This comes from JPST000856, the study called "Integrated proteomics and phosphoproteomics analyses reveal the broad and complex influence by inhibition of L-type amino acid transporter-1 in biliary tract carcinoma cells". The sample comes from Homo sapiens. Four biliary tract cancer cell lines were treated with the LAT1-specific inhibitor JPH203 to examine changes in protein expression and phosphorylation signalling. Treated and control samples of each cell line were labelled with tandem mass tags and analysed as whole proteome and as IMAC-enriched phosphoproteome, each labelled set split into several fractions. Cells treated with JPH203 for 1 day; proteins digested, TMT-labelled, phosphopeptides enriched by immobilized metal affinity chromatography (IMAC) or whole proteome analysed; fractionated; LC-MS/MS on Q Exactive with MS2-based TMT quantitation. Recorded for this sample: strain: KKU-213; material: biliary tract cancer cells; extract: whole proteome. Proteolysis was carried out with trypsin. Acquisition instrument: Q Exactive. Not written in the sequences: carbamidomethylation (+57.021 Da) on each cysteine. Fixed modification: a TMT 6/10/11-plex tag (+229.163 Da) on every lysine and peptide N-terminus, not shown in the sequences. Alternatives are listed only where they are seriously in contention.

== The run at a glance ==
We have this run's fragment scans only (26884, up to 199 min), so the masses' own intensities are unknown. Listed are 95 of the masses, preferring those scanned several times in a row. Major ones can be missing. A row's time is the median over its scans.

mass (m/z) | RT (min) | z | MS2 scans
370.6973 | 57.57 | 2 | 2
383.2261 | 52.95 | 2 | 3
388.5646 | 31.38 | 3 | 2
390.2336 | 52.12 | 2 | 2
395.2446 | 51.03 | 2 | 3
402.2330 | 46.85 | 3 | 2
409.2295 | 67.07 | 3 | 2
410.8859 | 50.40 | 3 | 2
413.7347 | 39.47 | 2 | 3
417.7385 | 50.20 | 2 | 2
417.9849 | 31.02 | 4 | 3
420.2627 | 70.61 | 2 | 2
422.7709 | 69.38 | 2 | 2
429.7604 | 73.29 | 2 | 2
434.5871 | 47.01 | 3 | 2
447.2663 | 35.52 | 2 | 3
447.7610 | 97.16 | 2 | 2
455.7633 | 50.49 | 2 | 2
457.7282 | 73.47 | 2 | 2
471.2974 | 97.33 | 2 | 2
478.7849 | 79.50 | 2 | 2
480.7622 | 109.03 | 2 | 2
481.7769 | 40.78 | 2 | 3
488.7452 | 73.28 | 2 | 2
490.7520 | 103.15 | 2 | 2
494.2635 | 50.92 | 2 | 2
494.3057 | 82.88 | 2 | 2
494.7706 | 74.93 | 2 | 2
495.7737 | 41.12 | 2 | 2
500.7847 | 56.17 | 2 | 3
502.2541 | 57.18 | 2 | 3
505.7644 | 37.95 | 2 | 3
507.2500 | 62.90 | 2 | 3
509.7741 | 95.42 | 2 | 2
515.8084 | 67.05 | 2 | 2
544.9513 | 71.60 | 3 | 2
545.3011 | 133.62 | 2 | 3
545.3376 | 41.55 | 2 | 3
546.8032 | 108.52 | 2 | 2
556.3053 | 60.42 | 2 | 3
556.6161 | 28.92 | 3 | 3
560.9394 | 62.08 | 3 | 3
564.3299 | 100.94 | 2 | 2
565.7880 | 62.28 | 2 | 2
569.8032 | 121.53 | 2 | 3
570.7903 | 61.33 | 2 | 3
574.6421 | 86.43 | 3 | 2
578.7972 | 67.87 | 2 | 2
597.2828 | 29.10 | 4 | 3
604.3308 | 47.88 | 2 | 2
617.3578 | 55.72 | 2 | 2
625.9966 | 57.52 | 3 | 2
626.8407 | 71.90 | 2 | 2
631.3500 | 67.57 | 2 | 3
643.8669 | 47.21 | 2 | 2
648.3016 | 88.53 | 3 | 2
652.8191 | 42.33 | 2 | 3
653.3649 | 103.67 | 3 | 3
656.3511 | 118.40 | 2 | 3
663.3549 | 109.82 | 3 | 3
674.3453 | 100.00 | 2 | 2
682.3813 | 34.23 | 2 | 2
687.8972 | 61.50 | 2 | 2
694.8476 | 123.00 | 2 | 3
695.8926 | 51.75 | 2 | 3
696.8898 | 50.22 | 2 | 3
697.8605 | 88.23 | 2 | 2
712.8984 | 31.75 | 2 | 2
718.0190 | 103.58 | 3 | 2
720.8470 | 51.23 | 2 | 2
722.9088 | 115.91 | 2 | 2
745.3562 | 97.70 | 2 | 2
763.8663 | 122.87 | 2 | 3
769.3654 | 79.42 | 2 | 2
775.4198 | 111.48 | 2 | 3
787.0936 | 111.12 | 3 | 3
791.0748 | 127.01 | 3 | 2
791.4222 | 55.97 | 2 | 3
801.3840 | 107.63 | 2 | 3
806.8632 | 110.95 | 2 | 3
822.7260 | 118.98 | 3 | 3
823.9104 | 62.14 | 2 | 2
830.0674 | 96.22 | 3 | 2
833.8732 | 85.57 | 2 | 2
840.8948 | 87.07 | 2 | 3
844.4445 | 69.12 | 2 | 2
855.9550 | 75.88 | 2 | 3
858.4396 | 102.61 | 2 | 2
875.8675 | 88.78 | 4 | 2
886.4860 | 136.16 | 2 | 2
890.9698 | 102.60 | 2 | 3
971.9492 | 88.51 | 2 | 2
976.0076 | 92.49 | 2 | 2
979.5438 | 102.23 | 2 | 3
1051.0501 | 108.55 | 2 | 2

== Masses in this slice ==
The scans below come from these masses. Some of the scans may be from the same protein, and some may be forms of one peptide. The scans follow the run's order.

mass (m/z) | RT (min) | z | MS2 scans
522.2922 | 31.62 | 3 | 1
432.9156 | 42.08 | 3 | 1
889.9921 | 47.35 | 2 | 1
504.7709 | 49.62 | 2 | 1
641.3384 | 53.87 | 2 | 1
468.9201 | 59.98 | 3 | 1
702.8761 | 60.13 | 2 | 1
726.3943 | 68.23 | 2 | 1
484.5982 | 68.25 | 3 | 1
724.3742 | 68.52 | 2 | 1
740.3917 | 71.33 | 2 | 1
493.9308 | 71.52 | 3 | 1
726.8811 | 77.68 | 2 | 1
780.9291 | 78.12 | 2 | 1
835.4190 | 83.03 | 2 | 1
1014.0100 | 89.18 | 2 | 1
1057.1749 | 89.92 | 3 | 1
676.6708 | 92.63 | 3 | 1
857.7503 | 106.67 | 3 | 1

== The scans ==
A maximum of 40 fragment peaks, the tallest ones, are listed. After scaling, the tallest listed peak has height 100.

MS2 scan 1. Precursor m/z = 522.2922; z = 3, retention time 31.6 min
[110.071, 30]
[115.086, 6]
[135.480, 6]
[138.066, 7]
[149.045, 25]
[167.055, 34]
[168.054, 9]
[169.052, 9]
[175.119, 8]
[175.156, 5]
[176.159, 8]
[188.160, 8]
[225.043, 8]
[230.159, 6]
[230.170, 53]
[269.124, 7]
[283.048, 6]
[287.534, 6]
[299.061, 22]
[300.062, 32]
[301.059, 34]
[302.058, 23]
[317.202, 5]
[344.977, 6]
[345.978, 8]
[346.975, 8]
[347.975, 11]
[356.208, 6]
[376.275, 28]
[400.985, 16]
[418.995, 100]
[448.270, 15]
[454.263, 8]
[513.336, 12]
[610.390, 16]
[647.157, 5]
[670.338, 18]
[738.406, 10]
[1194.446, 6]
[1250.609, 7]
Peptide: SHTDERPHK
Assignment confidence: 0.90
Source protein: Transcriptional repressor CTCF (CTCF, P49711)
Annotated peaks: 110.07 is Imm-H, 230.17 is tag ion, 317.20 is b1, 376.28 is y1, 448.27 is y5++, 454.26 is b2, 513.34 is y2, 610.39 is y3, 670.34 is b4

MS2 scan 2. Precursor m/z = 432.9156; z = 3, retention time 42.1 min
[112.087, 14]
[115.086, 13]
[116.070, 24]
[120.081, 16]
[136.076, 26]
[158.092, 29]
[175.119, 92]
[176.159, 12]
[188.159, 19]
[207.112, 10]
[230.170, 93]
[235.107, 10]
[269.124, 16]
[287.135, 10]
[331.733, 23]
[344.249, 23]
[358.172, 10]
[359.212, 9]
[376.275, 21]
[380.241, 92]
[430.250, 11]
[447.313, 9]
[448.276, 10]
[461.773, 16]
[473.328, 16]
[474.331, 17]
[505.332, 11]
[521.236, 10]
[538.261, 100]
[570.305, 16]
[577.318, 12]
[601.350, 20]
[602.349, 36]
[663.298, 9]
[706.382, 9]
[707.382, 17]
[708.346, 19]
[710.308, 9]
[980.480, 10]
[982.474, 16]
Peptide: KGN[Deamidated]YAER
Assignment confidence: 0.98
Source protein: Histone H2A type 1-A (H2AC1, Q96QV6) (or a close relative)
Annotated peaks: 112.09 is Imm-R-NH3, 136.08 is Imm-Y, 158.09 is y1-NH3, 175.12 is y1, 207.11 is int YA-CO, 230.17 is tag ion, 235.11 is int YA, 287.14 is y2-NH3, 358.17 is y3-NH3, 380.24 is b3++, 461.77 is b4++, 521.24 is y4-NH3, 538.26 is y4, 710.31 is y6

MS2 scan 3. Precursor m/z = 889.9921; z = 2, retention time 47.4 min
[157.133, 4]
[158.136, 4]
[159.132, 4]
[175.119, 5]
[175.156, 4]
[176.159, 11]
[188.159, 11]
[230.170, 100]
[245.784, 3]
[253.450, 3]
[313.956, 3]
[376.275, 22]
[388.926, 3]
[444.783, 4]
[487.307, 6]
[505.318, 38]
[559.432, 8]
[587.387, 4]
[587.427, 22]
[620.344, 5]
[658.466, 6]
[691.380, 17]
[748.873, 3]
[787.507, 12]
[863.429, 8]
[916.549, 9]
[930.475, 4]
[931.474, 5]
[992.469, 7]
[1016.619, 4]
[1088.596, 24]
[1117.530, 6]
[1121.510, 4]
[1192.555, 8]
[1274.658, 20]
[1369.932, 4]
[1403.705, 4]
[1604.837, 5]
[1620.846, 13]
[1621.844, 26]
Peptide: KAEEGDADEK
Assignment confidence: 0.99
Source protein: 17S U2 SnRNP complex component HTATSF1 (HTATSF1, O43719)
Annotated peaks: 230.17 is tag ion, 376.28 is y1, 487.31 is y2-H2O, 505.32 is y2, 559.43 is a1, 587.43 is b1, 620.34 is y3, 658.47 is b2, 691.38 is y4, 787.51 is b3, 863.43 is y6, 916.55 is b4, 992.47 is y7, 1088.60 is b6, 1121.51 is y8, 1192.56 is y9, 1274.66 is b8, 1403.71 is b9

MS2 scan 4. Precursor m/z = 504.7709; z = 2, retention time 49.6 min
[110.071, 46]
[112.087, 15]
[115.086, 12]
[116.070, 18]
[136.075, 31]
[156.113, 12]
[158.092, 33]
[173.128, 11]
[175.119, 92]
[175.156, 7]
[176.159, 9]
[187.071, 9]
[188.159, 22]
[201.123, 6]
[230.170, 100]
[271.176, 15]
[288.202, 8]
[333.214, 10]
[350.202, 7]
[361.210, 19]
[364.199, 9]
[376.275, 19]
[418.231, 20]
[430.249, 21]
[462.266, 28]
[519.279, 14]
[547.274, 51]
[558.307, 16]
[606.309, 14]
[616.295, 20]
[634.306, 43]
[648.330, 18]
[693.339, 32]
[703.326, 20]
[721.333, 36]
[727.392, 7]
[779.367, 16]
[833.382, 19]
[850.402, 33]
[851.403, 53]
Peptide: MGESSLR
Assignment confidence: 0.99
Source protein: SWI/SNF-related matrix-associated actin-dependent regulator of chromatin subfamily A member 5 (SMARCA5, O60264) (or a close relative)
Annotated peaks: 112.09 is Imm-R-NH3, 158.09 is y1-NH3, 173.13 is int SL-CO, 175.12 is y1, 187.07 is int GE, 201.12 is int SL, 230.17 is tag ion, 271.18 is y2-NH3, 288.20 is y2, 333.21 is a1, 361.21 is b1, 418.23 is b2, 462.27 is y4, 519.28 is a3, 547.27 is b3, 606.31 is a4, 616.30 is b4-H2O, 634.31 is b4, 648.33 is y6, 693.34 is a5, 703.33 is b5-H2O, 721.33 is b5

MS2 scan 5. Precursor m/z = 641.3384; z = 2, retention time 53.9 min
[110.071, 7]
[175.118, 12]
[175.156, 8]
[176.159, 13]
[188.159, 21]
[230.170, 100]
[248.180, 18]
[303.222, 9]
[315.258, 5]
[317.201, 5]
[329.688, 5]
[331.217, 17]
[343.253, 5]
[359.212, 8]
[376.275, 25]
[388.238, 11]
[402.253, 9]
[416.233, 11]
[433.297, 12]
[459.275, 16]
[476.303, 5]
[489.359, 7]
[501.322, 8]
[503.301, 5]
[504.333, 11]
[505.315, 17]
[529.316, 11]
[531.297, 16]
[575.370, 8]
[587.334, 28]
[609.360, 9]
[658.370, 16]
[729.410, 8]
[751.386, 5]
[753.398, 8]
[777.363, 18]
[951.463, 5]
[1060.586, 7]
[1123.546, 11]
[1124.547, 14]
Peptide: TAEMN[Deamidated]EK
Assignment confidence: 0.90
Source protein: SWI/SNF-related matrix-associated actin-dependent regulator of chromatin subfamily A member 5 (SMARCA5, O60264)
Annotated peaks: 230.17 is tag ion, 303.22 is a1, 331.22 is b1, 376.28 is y1, 402.25 is b2, 503.30 is a3, 505.32 is y2, 531.30 is b3, 751.39 is y4, 777.36 is b5, 951.46 is y6

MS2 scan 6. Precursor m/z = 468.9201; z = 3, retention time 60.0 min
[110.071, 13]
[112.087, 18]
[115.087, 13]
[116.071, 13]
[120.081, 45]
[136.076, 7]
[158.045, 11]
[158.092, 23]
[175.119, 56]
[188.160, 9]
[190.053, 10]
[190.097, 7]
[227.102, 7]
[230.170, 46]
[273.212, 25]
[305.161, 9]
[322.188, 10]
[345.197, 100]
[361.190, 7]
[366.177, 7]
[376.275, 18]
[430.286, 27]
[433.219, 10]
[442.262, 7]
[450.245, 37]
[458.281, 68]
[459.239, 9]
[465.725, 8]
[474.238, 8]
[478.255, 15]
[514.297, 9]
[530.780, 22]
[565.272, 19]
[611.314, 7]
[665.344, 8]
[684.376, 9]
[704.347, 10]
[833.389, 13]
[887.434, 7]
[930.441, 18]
Peptide: DLPERDQFR
Assignment confidence: 0.99
Source protein: U3 small nucleolar ribonucleoprotein protein IMP3 (IMP3, Q9NV31)
Annotated peaks: 112.09 is Imm-R-NH3, 120.08 is Imm-F, 158.09 is y1-NH3, 175.12 is y1, 227.10 is int PE, 230.17 is tag ion, 305.16 is y2-NH3, 322.19 is y2, 345.20 is b1, 361.19 is y5++, 430.29 is a2, 433.22 is y3-NH3, 450.25 is y3, 458.28 is b2, 465.73 is y7-NH3++, 474.24 is y7++, 478.26 is b6++, 530.78 is y8++, 565.27 is y4, 684.38 is b4, 704.35 is y5-NH3, 833.39 is y6-NH3, 930.44 is y7-NH3

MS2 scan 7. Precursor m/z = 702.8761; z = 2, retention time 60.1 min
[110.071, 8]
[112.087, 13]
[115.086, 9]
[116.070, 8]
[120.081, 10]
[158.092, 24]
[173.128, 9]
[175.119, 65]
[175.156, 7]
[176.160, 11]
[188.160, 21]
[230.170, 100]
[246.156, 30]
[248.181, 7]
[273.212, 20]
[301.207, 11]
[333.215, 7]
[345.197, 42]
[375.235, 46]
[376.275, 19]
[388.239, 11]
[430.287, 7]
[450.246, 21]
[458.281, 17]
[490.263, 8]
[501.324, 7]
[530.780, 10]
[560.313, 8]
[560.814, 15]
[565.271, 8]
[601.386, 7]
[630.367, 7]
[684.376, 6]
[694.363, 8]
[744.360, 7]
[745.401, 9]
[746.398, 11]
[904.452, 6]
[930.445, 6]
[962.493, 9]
Same neutral mass as scan 6, at another charge and at about the same time. Recurring here: scan 6's b1, b2, b4, y1, y3, y4 and y8++.
Peptide: DLPERDQFR
Assignment confidence: 0.99
Source protein: U3 small nucleolar ribonucleoprotein protein IMP3 (IMP3, Q9NV31)
Annotated peaks: 112.09 is Imm-R-NH3, 120.08 is Imm-F, 158.09 is y1-NH3, 175.12 is y1, 230.17 is tag ion, 345.20 is b1, 430.29 is a2, 450.25 is y3, 458.28 is b2, 530.78 is y8++, 565.27 is y4, 684.38 is b4, 694.36 is parent-NH3++, 930.45 is y7-NH3

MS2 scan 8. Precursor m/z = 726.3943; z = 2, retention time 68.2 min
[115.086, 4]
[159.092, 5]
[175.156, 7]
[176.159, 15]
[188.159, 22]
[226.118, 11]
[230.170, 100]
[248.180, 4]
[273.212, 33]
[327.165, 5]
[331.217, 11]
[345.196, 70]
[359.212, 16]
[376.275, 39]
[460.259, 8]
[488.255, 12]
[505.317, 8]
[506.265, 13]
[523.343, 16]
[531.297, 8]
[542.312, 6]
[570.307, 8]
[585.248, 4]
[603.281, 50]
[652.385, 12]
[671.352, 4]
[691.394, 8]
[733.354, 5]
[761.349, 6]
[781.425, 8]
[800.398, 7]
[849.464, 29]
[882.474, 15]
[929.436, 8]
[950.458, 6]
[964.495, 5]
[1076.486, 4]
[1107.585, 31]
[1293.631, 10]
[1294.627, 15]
Peptide: DPQTEEFK
Assignment confidence: 0.99
Source protein: 17S U2 SnRNP complex component HTATSF1 (HTATSF1, O43719)
Annotated peaks: 230.17 is tag ion, 327.17 is int PQT, 345.20 is b1, 376.28 is y1, 523.34 is y2, 542.31 is a3, 570.31 is b3, 585.25 is int PQTEE, 652.39 is y3, 671.35 is b4, 781.43 is y4, 800.40 is b5, 882.47 is y5, 929.44 is b6, 1107.59 is y7

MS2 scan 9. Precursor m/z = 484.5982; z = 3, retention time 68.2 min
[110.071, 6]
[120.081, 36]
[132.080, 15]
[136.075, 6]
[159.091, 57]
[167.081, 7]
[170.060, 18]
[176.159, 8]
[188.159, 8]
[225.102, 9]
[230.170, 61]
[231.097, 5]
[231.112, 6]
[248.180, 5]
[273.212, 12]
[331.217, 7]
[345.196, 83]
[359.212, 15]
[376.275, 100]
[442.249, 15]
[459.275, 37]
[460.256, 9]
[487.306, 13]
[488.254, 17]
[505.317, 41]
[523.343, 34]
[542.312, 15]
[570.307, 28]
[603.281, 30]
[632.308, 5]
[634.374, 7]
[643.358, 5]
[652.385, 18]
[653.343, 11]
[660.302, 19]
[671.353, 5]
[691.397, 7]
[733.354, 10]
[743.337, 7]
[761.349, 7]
Same neutral mass as scan 8, at another charge and at about the same time. Shared peaks include scan 8's b1, b3, b4, y1, y2 and y3.
Peptide: DPQTEEFK
Assignment confidence: 0.99
Source protein: 17S U2 SnRNP complex component HTATSF1 (HTATSF1, O43719)
Annotated peaks: 120.08 is Imm-F, 230.17 is tag ion, 231.10 is int TE, 345.20 is b1, 376.28 is y1, 442.25 is b2, 523.34 is y2, 542.31 is a3, 570.31 is b3, 634.37 is y3-H2O, 643.36 is a4, 652.39 is y3, 653.34 is b4-H2O, 671.35 is b4

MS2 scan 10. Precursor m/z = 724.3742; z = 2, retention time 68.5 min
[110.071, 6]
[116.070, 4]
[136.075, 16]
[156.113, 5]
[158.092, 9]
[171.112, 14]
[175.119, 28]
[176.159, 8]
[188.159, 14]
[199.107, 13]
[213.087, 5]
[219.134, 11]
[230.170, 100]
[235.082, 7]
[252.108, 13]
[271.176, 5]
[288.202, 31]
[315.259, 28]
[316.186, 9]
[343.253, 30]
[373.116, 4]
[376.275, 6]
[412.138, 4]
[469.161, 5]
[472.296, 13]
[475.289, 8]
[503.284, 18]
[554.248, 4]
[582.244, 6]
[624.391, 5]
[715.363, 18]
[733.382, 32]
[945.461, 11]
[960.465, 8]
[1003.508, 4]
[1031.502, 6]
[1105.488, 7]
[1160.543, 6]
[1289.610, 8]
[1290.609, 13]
Peptide: LCPN[Deamidated]STGAEIR
Assignment confidence: 0.99
Source protein: 26S proteasome regulatory subunit 7 (PSMC2, P35998)
Annotated peaks: 158.09 is y1-NH3, 175.12 is y1, 213.09 is int PN[Deamidated], 230.17 is tag ion, 271.18 is y2-NH3, 288.20 is y2, 315.26 is a1, 343.25 is b1, 373.12 is int CPN[Deamidated], 475.29 is a2, 503.28 is b2, 715.36 is b4, 733.38 is y7, 945.46 is y9, 960.47 is b7, 1003.51 is a8, 1031.50 is b8, 1105.49 is y10, 1160.54 is b9

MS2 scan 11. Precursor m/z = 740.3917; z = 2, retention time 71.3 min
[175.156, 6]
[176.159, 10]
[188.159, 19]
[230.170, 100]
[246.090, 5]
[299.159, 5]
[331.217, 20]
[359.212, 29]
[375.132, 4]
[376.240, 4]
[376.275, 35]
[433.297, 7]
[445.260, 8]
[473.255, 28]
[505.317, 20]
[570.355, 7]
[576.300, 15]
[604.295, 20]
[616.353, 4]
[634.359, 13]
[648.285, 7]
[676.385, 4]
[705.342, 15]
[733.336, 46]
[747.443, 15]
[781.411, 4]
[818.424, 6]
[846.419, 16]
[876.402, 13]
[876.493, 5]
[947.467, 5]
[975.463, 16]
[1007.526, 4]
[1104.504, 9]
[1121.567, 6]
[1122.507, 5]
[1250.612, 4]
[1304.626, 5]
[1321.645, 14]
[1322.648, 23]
Peptide: ENMELEEK
Assignment confidence: 0.99
Source protein: SWI/SNF-related matrix-associated actin-dependent regulator of chromatin subfamily A member 5 (SMARCA5, O60264)
Annotated peaks: 230.17 is tag ion, 246.09 is int NM, 331.22 is a1, 359.21 is b1, 375.13 is int NME, 376.28 is y1, 445.26 is a2, 473.26 is b2, 505.32 is y2, 576.30 is a3, 604.30 is b3, 616.35 is y3-H2O, 634.36 is y3, 705.34 is a4, 733.34 is b4, 747.44 is y4, 818.42 is a5, 846.42 is b5, 876.49 is y5, 947.47 is a6, 975.46 is b6, 1007.53 is y6, 1104.50 is b7, 1121.57 is y7

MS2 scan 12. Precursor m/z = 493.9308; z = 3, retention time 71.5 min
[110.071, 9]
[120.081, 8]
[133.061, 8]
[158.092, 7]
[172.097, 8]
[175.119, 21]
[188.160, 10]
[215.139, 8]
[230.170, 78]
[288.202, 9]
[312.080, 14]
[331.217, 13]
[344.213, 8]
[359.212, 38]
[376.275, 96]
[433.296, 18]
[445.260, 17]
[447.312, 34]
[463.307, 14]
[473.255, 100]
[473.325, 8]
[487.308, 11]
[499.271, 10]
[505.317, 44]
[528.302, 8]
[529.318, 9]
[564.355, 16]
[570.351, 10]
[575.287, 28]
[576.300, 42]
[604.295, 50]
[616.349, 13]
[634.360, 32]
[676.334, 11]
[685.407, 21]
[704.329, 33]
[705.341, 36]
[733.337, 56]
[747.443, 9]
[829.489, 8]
Same neutral mass as scan 11, in a different charge state and at about the same time. The peaks in common include that scan's b1, b2, b3, b4, y1, y2, y3 and y4.
Peptide: ENMELEEK
Assignment confidence: 0.99
Source protein: SWI/SNF-related matrix-associated actin-dependent regulator of chromatin subfamily A member 5 (SMARCA5, O60264)
Annotated peaks: 230.17 is tag ion, 331.22 is a1, 359.21 is b1, 376.28 is y1, 445.26 is a2, 473.26 is b2, 487.31 is y2-H2O, 505.32 is y2, 576.30 is a3, 604.30 is b3, 616.35 is y3-H2O, 634.36 is y3, 705.34 is a4, 733.34 is b4, 747.44 is y4

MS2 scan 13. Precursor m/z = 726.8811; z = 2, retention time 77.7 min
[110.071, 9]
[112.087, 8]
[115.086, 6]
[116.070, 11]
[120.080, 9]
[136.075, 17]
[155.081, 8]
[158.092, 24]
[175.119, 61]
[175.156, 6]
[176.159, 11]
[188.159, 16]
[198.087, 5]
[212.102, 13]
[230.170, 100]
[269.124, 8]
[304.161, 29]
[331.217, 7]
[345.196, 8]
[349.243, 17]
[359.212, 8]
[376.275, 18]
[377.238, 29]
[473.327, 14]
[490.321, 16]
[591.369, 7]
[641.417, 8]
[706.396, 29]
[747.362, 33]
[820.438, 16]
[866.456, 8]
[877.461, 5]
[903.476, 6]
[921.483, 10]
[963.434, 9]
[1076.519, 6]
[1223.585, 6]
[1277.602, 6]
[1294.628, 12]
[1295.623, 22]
Peptide: FITDNTVEER
Assignment confidence: 0.99
Source protein: SWI/SNF-related matrix-associated actin-dependent regulator of chromatin subfamily A member 5 (SMARCA5, O60264)
Annotated peaks: 112.09 is Imm-R-NH3, 120.08 is Imm-F, 158.09 is y1-NH3, 175.12 is y1, 230.17 is tag ion, 304.16 is y2, 349.24 is a1, 377.24 is b1, 490.32 is b2, 591.37 is b3, 706.40 is b4, 747.36 is y6, 820.44 is b5, 903.48 is b6-H2O, 921.48 is b6, 963.43 is y8, 1076.52 is y9

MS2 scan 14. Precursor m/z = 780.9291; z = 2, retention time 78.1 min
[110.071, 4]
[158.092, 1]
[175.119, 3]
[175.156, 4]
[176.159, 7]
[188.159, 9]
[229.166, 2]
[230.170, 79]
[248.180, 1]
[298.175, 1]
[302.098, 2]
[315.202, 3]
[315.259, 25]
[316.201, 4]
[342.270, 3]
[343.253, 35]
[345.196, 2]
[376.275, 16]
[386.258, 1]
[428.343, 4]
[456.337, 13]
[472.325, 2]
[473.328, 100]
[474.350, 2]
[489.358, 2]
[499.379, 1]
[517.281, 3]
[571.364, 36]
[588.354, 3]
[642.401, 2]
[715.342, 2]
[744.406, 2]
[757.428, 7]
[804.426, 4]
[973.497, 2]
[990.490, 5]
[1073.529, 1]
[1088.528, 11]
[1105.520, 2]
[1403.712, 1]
Peptide: IIN[Deamidated]ADSEDPK
Assignment confidence: 0.99
Source protein: 26S proteasome regulatory subunit 7 (PSMC2, P35998)
Annotated peaks: 230.17 is tag ion, 302.10 is int N[Deamidated]AD, 315.26 is a1, 343.25 is b1, 376.28 is y1, 428.34 is a2, 456.34 is b2, 473.33 is y2, 571.36 is b3, 588.35 is y3, 642.40 is b4, 757.43 is b5, 804.43 is y5, 973.50 is b7, 990.49 is y7, 1088.53 is b8, 1105.52 is y8

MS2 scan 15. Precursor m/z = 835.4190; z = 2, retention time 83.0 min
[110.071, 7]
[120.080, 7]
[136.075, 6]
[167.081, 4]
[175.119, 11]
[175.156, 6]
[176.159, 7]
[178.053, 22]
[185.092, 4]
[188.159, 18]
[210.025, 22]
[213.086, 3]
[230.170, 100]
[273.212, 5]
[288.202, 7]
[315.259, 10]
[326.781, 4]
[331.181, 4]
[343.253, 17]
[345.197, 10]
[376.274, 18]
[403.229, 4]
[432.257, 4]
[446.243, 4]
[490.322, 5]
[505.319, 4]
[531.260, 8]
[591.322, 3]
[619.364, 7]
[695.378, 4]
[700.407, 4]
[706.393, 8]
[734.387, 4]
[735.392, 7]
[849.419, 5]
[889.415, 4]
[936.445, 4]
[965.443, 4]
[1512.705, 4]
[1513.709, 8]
Peptide: LFEDDDSNEK
Assignment confidence: 0.99
Source protein: 17S U2 SnRNP complex component HTATSF1 (HTATSF1, O43719)
Annotated peaks: 120.08 is Imm-F, 230.17 is tag ion, 315.26 is a1, 343.25 is b1, 376.27 is y1, 490.32 is b2, 505.32 is y2, 619.36 is b3, 706.39 is y4, 734.39 is b4, 849.42 is b5, 936.45 is y6

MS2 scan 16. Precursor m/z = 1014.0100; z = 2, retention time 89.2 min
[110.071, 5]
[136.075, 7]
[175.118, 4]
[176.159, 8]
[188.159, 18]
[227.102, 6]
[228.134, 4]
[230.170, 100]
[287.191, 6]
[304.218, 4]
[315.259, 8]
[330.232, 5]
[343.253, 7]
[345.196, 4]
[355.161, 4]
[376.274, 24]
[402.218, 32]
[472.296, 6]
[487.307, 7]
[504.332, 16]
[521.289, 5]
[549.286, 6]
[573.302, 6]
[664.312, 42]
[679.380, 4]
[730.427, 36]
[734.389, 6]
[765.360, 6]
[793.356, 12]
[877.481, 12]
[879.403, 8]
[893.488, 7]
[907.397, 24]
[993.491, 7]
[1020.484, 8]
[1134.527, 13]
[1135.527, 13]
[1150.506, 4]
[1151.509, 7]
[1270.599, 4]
Peptide: GDFDENLNYPEQK
Assignment confidence: 0.99
Source protein: Vacuolar protein sorting-associated protein 29 (VPS29, Q9UBQ0)
Annotated peaks: 136.08 is Imm-Y, 227.10 is int PE, 228.13 is int NL, 230.17 is tag ion, 287.19 is b1, 355.16 is int PEQ, 376.27 is y1, 402.22 is b2, 487.31 is y2-NH3, 504.33 is y2, 521.29 is a3, 549.29 is b3, 664.31 is b4, 730.43 is y4, 765.36 is a5, 793.36 is b5, 879.40 is a6, 893.49 is y5, 907.40 is b6, 1020.48 is b7, 1134.53 is b8, 1135.53 is b8 isotope

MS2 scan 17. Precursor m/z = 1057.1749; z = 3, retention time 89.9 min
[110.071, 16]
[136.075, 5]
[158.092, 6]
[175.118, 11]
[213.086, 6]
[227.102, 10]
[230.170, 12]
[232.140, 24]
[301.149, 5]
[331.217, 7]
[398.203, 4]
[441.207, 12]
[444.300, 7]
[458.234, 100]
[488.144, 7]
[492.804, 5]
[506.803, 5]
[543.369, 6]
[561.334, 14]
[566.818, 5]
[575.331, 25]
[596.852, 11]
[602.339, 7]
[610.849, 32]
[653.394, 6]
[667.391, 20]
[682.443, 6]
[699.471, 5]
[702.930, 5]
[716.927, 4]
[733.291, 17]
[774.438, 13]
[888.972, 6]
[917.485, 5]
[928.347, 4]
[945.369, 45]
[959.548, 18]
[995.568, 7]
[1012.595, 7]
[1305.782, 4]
Peptide: TLVRPSEHALVDNDGLYDPDCDPEGR
Assignment confidence: 0.99
Source protein: Tumor-associated calcium signal transducer 2 (TACSTD2, P09758)
Annotated peaks: 110.07 is Imm-H, 136.08 is Imm-Y, 158.09 is y1-NH3, 175.12 is y1, 213.09 is int DP, 227.10 is int PE, 230.17 is tag ion, 232.14 is y2, 331.22 is b1, 441.21 is y4-NH3, 444.30 is b2, 458.23 is y4, 488.14 is int DPDC, 506.80 is b7++, 543.37 is b3, 566.82 is b8-NH3++, 575.33 is b8++, 602.34 is b9-NH3++, 610.85 is b9++, 667.39 is b10++, 682.44 is b4-NH3, 699.47 is b4, 716.93 is b11++, 733.29 is y6, 774.44 is b12++, 888.97 is b14++, 917.49 is b15++, 928.35 is y8-NH3, 945.37 is y8, 995.57 is b7-NH3, 1012.60 is b7

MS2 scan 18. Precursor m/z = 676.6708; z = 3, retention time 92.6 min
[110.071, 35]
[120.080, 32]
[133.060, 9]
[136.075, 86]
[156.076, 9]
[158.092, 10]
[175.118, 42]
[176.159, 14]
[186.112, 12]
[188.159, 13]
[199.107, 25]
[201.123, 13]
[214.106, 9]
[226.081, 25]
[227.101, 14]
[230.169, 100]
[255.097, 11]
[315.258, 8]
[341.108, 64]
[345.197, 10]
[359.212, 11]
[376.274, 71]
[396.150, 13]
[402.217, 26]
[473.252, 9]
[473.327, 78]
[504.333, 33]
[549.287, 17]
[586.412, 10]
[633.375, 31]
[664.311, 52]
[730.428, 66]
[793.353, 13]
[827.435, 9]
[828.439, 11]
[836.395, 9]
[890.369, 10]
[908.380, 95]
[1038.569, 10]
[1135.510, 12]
Relative to scan 16, the neutral mass is about 0.99 Da heavier. Shared peaks include scan 16's b2, b3, b4, b5, y1, y2 and y4. Shifted by that mass: that scan's b6 to 908.38, b8 to 1135.51.
Peptide: GDFDEN[Deamidated]LNYPEQK
Assignment confidence: 0.98
Source protein: Vacuolar protein sorting-associated protein 29 (VPS29, Q9UBQ0)
Annotated peaks: 120.08 is Imm-F, 136.08 is Imm-Y, 199.11 is int PE-CO, 227.10 is int PE, 230.17 is tag ion, 376.27 is y1, 402.22 is b2, 504.33 is y2, 549.29 is b3, 633.38 is y3, 664.31 is b4, 730.43 is y4, 793.35 is b5, 890.37 is b6-H2O, 908.38 is b6, 1135.51 is b8

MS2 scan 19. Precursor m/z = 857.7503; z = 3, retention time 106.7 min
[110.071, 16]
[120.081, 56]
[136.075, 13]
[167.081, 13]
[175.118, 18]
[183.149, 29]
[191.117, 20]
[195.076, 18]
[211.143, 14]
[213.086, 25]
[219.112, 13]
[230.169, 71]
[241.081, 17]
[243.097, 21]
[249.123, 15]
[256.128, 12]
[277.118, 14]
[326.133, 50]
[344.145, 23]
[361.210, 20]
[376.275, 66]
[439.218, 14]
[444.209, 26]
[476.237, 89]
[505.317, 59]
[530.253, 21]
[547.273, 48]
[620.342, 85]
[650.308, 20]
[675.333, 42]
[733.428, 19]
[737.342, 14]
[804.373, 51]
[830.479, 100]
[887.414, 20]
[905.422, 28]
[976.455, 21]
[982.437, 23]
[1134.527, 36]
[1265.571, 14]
Peptide: MN[Deamidated]AQETATGMAFEEPIDEK
Assignment confidence: 0.99
Source protein: 17S U2 SnRNP complex component HTATSF1 (HTATSF1, O43719)
Annotated peaks: 120.08 is Imm-F, 183.15 is int PI-CO, 191.12 is int AF-CO, 211.14 is int PI, 219.11 is int AF, 230.17 is tag ion, 249.12 is int FE-CO, 277.12 is int FE, 361.21 is b1, 376.28 is y1, 476.24 is b2, 505.32 is y2, 530.25 is b3-NH3, 547.27 is b3, 620.34 is y3, 675.33 is b4, 733.43 is y4, 804.37 is b5, 830.48 is y5, 887.41 is b6-H2O, 905.42 is b6, 976.46 is b7, 1134.53 is b9, 1265.57 is b10

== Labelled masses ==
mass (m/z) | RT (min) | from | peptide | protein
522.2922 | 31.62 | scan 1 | SHTDERPHK | CTCF
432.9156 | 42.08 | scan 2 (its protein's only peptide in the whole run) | KGN[Deamidated]YAER | H2AC1 (or a close relative) (rests on one peptide)
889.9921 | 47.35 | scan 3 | KAEEGDADEK | HTATSF1
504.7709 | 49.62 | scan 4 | MGESSLR | SMARCA5 (or a close relative)
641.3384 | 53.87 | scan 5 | TAEMN[Deamidated]EK | SMARCA5
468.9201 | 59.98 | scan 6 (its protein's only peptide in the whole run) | DLPERDQFR | IMP3 (rests on one peptide)
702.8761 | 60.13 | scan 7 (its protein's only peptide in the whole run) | DLPERDQFR | IMP3 (rests on one peptide)
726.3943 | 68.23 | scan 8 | DPQTEEFK | HTATSF1
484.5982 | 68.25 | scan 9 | DPQTEEFK | HTATSF1
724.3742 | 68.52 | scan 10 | LCPN[Deamidated]STGAEIR | PSMC2
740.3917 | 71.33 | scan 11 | ENMELEEK | SMARCA5
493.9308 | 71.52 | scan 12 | ENMELEEK | SMARCA5
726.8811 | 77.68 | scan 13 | FITDNTVEER | SMARCA5
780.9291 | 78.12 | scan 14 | IIN[Deamidated]ADSEDPK | PSMC2
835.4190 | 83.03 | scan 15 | LFEDDDSNEK | HTATSF1
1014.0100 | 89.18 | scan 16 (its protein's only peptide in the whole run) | GDFDENLNYPEQK | VPS29 (rests on one peptide)
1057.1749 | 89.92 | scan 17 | TLVRPSEHALVDNDGLYDPDCDPEGR | TACSTD2
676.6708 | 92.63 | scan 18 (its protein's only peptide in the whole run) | GDFDEN[Deamidated]LNYPEQK | VPS29 (rests on one peptide)
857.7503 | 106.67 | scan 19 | MN[Deamidated]AQETATGMAFEEPIDEK | HTATSF1

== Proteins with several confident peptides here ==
- Scans 3, 8, 9, 15 and 19: 4 peptides of 17S U2 SnRNP complex component HTATSF1 (HTATSF1, O43719). These scans cover residues 162-169, 411-429, 662-671 and 696-705 of its 755 residues.
- Scans 4, 5, 11, 12 and 13: 4 peptides of SWI/SNF-related matrix-associated actin-dependent regulator of chromatin subfamily A member 5 (SMARCA5, O60264). These scans cover residues 607-616, 685-691, 695-701 and 1011-1018 of its 1052 residues. 1 of the peptides could also come from a close relative.
- Scans 10 and 14: 2 peptides of 26S proteasome regulatory subunit 7 (PSMC2, P35998). These scans cover residues 101-110 and 376-386 of its 433 residues.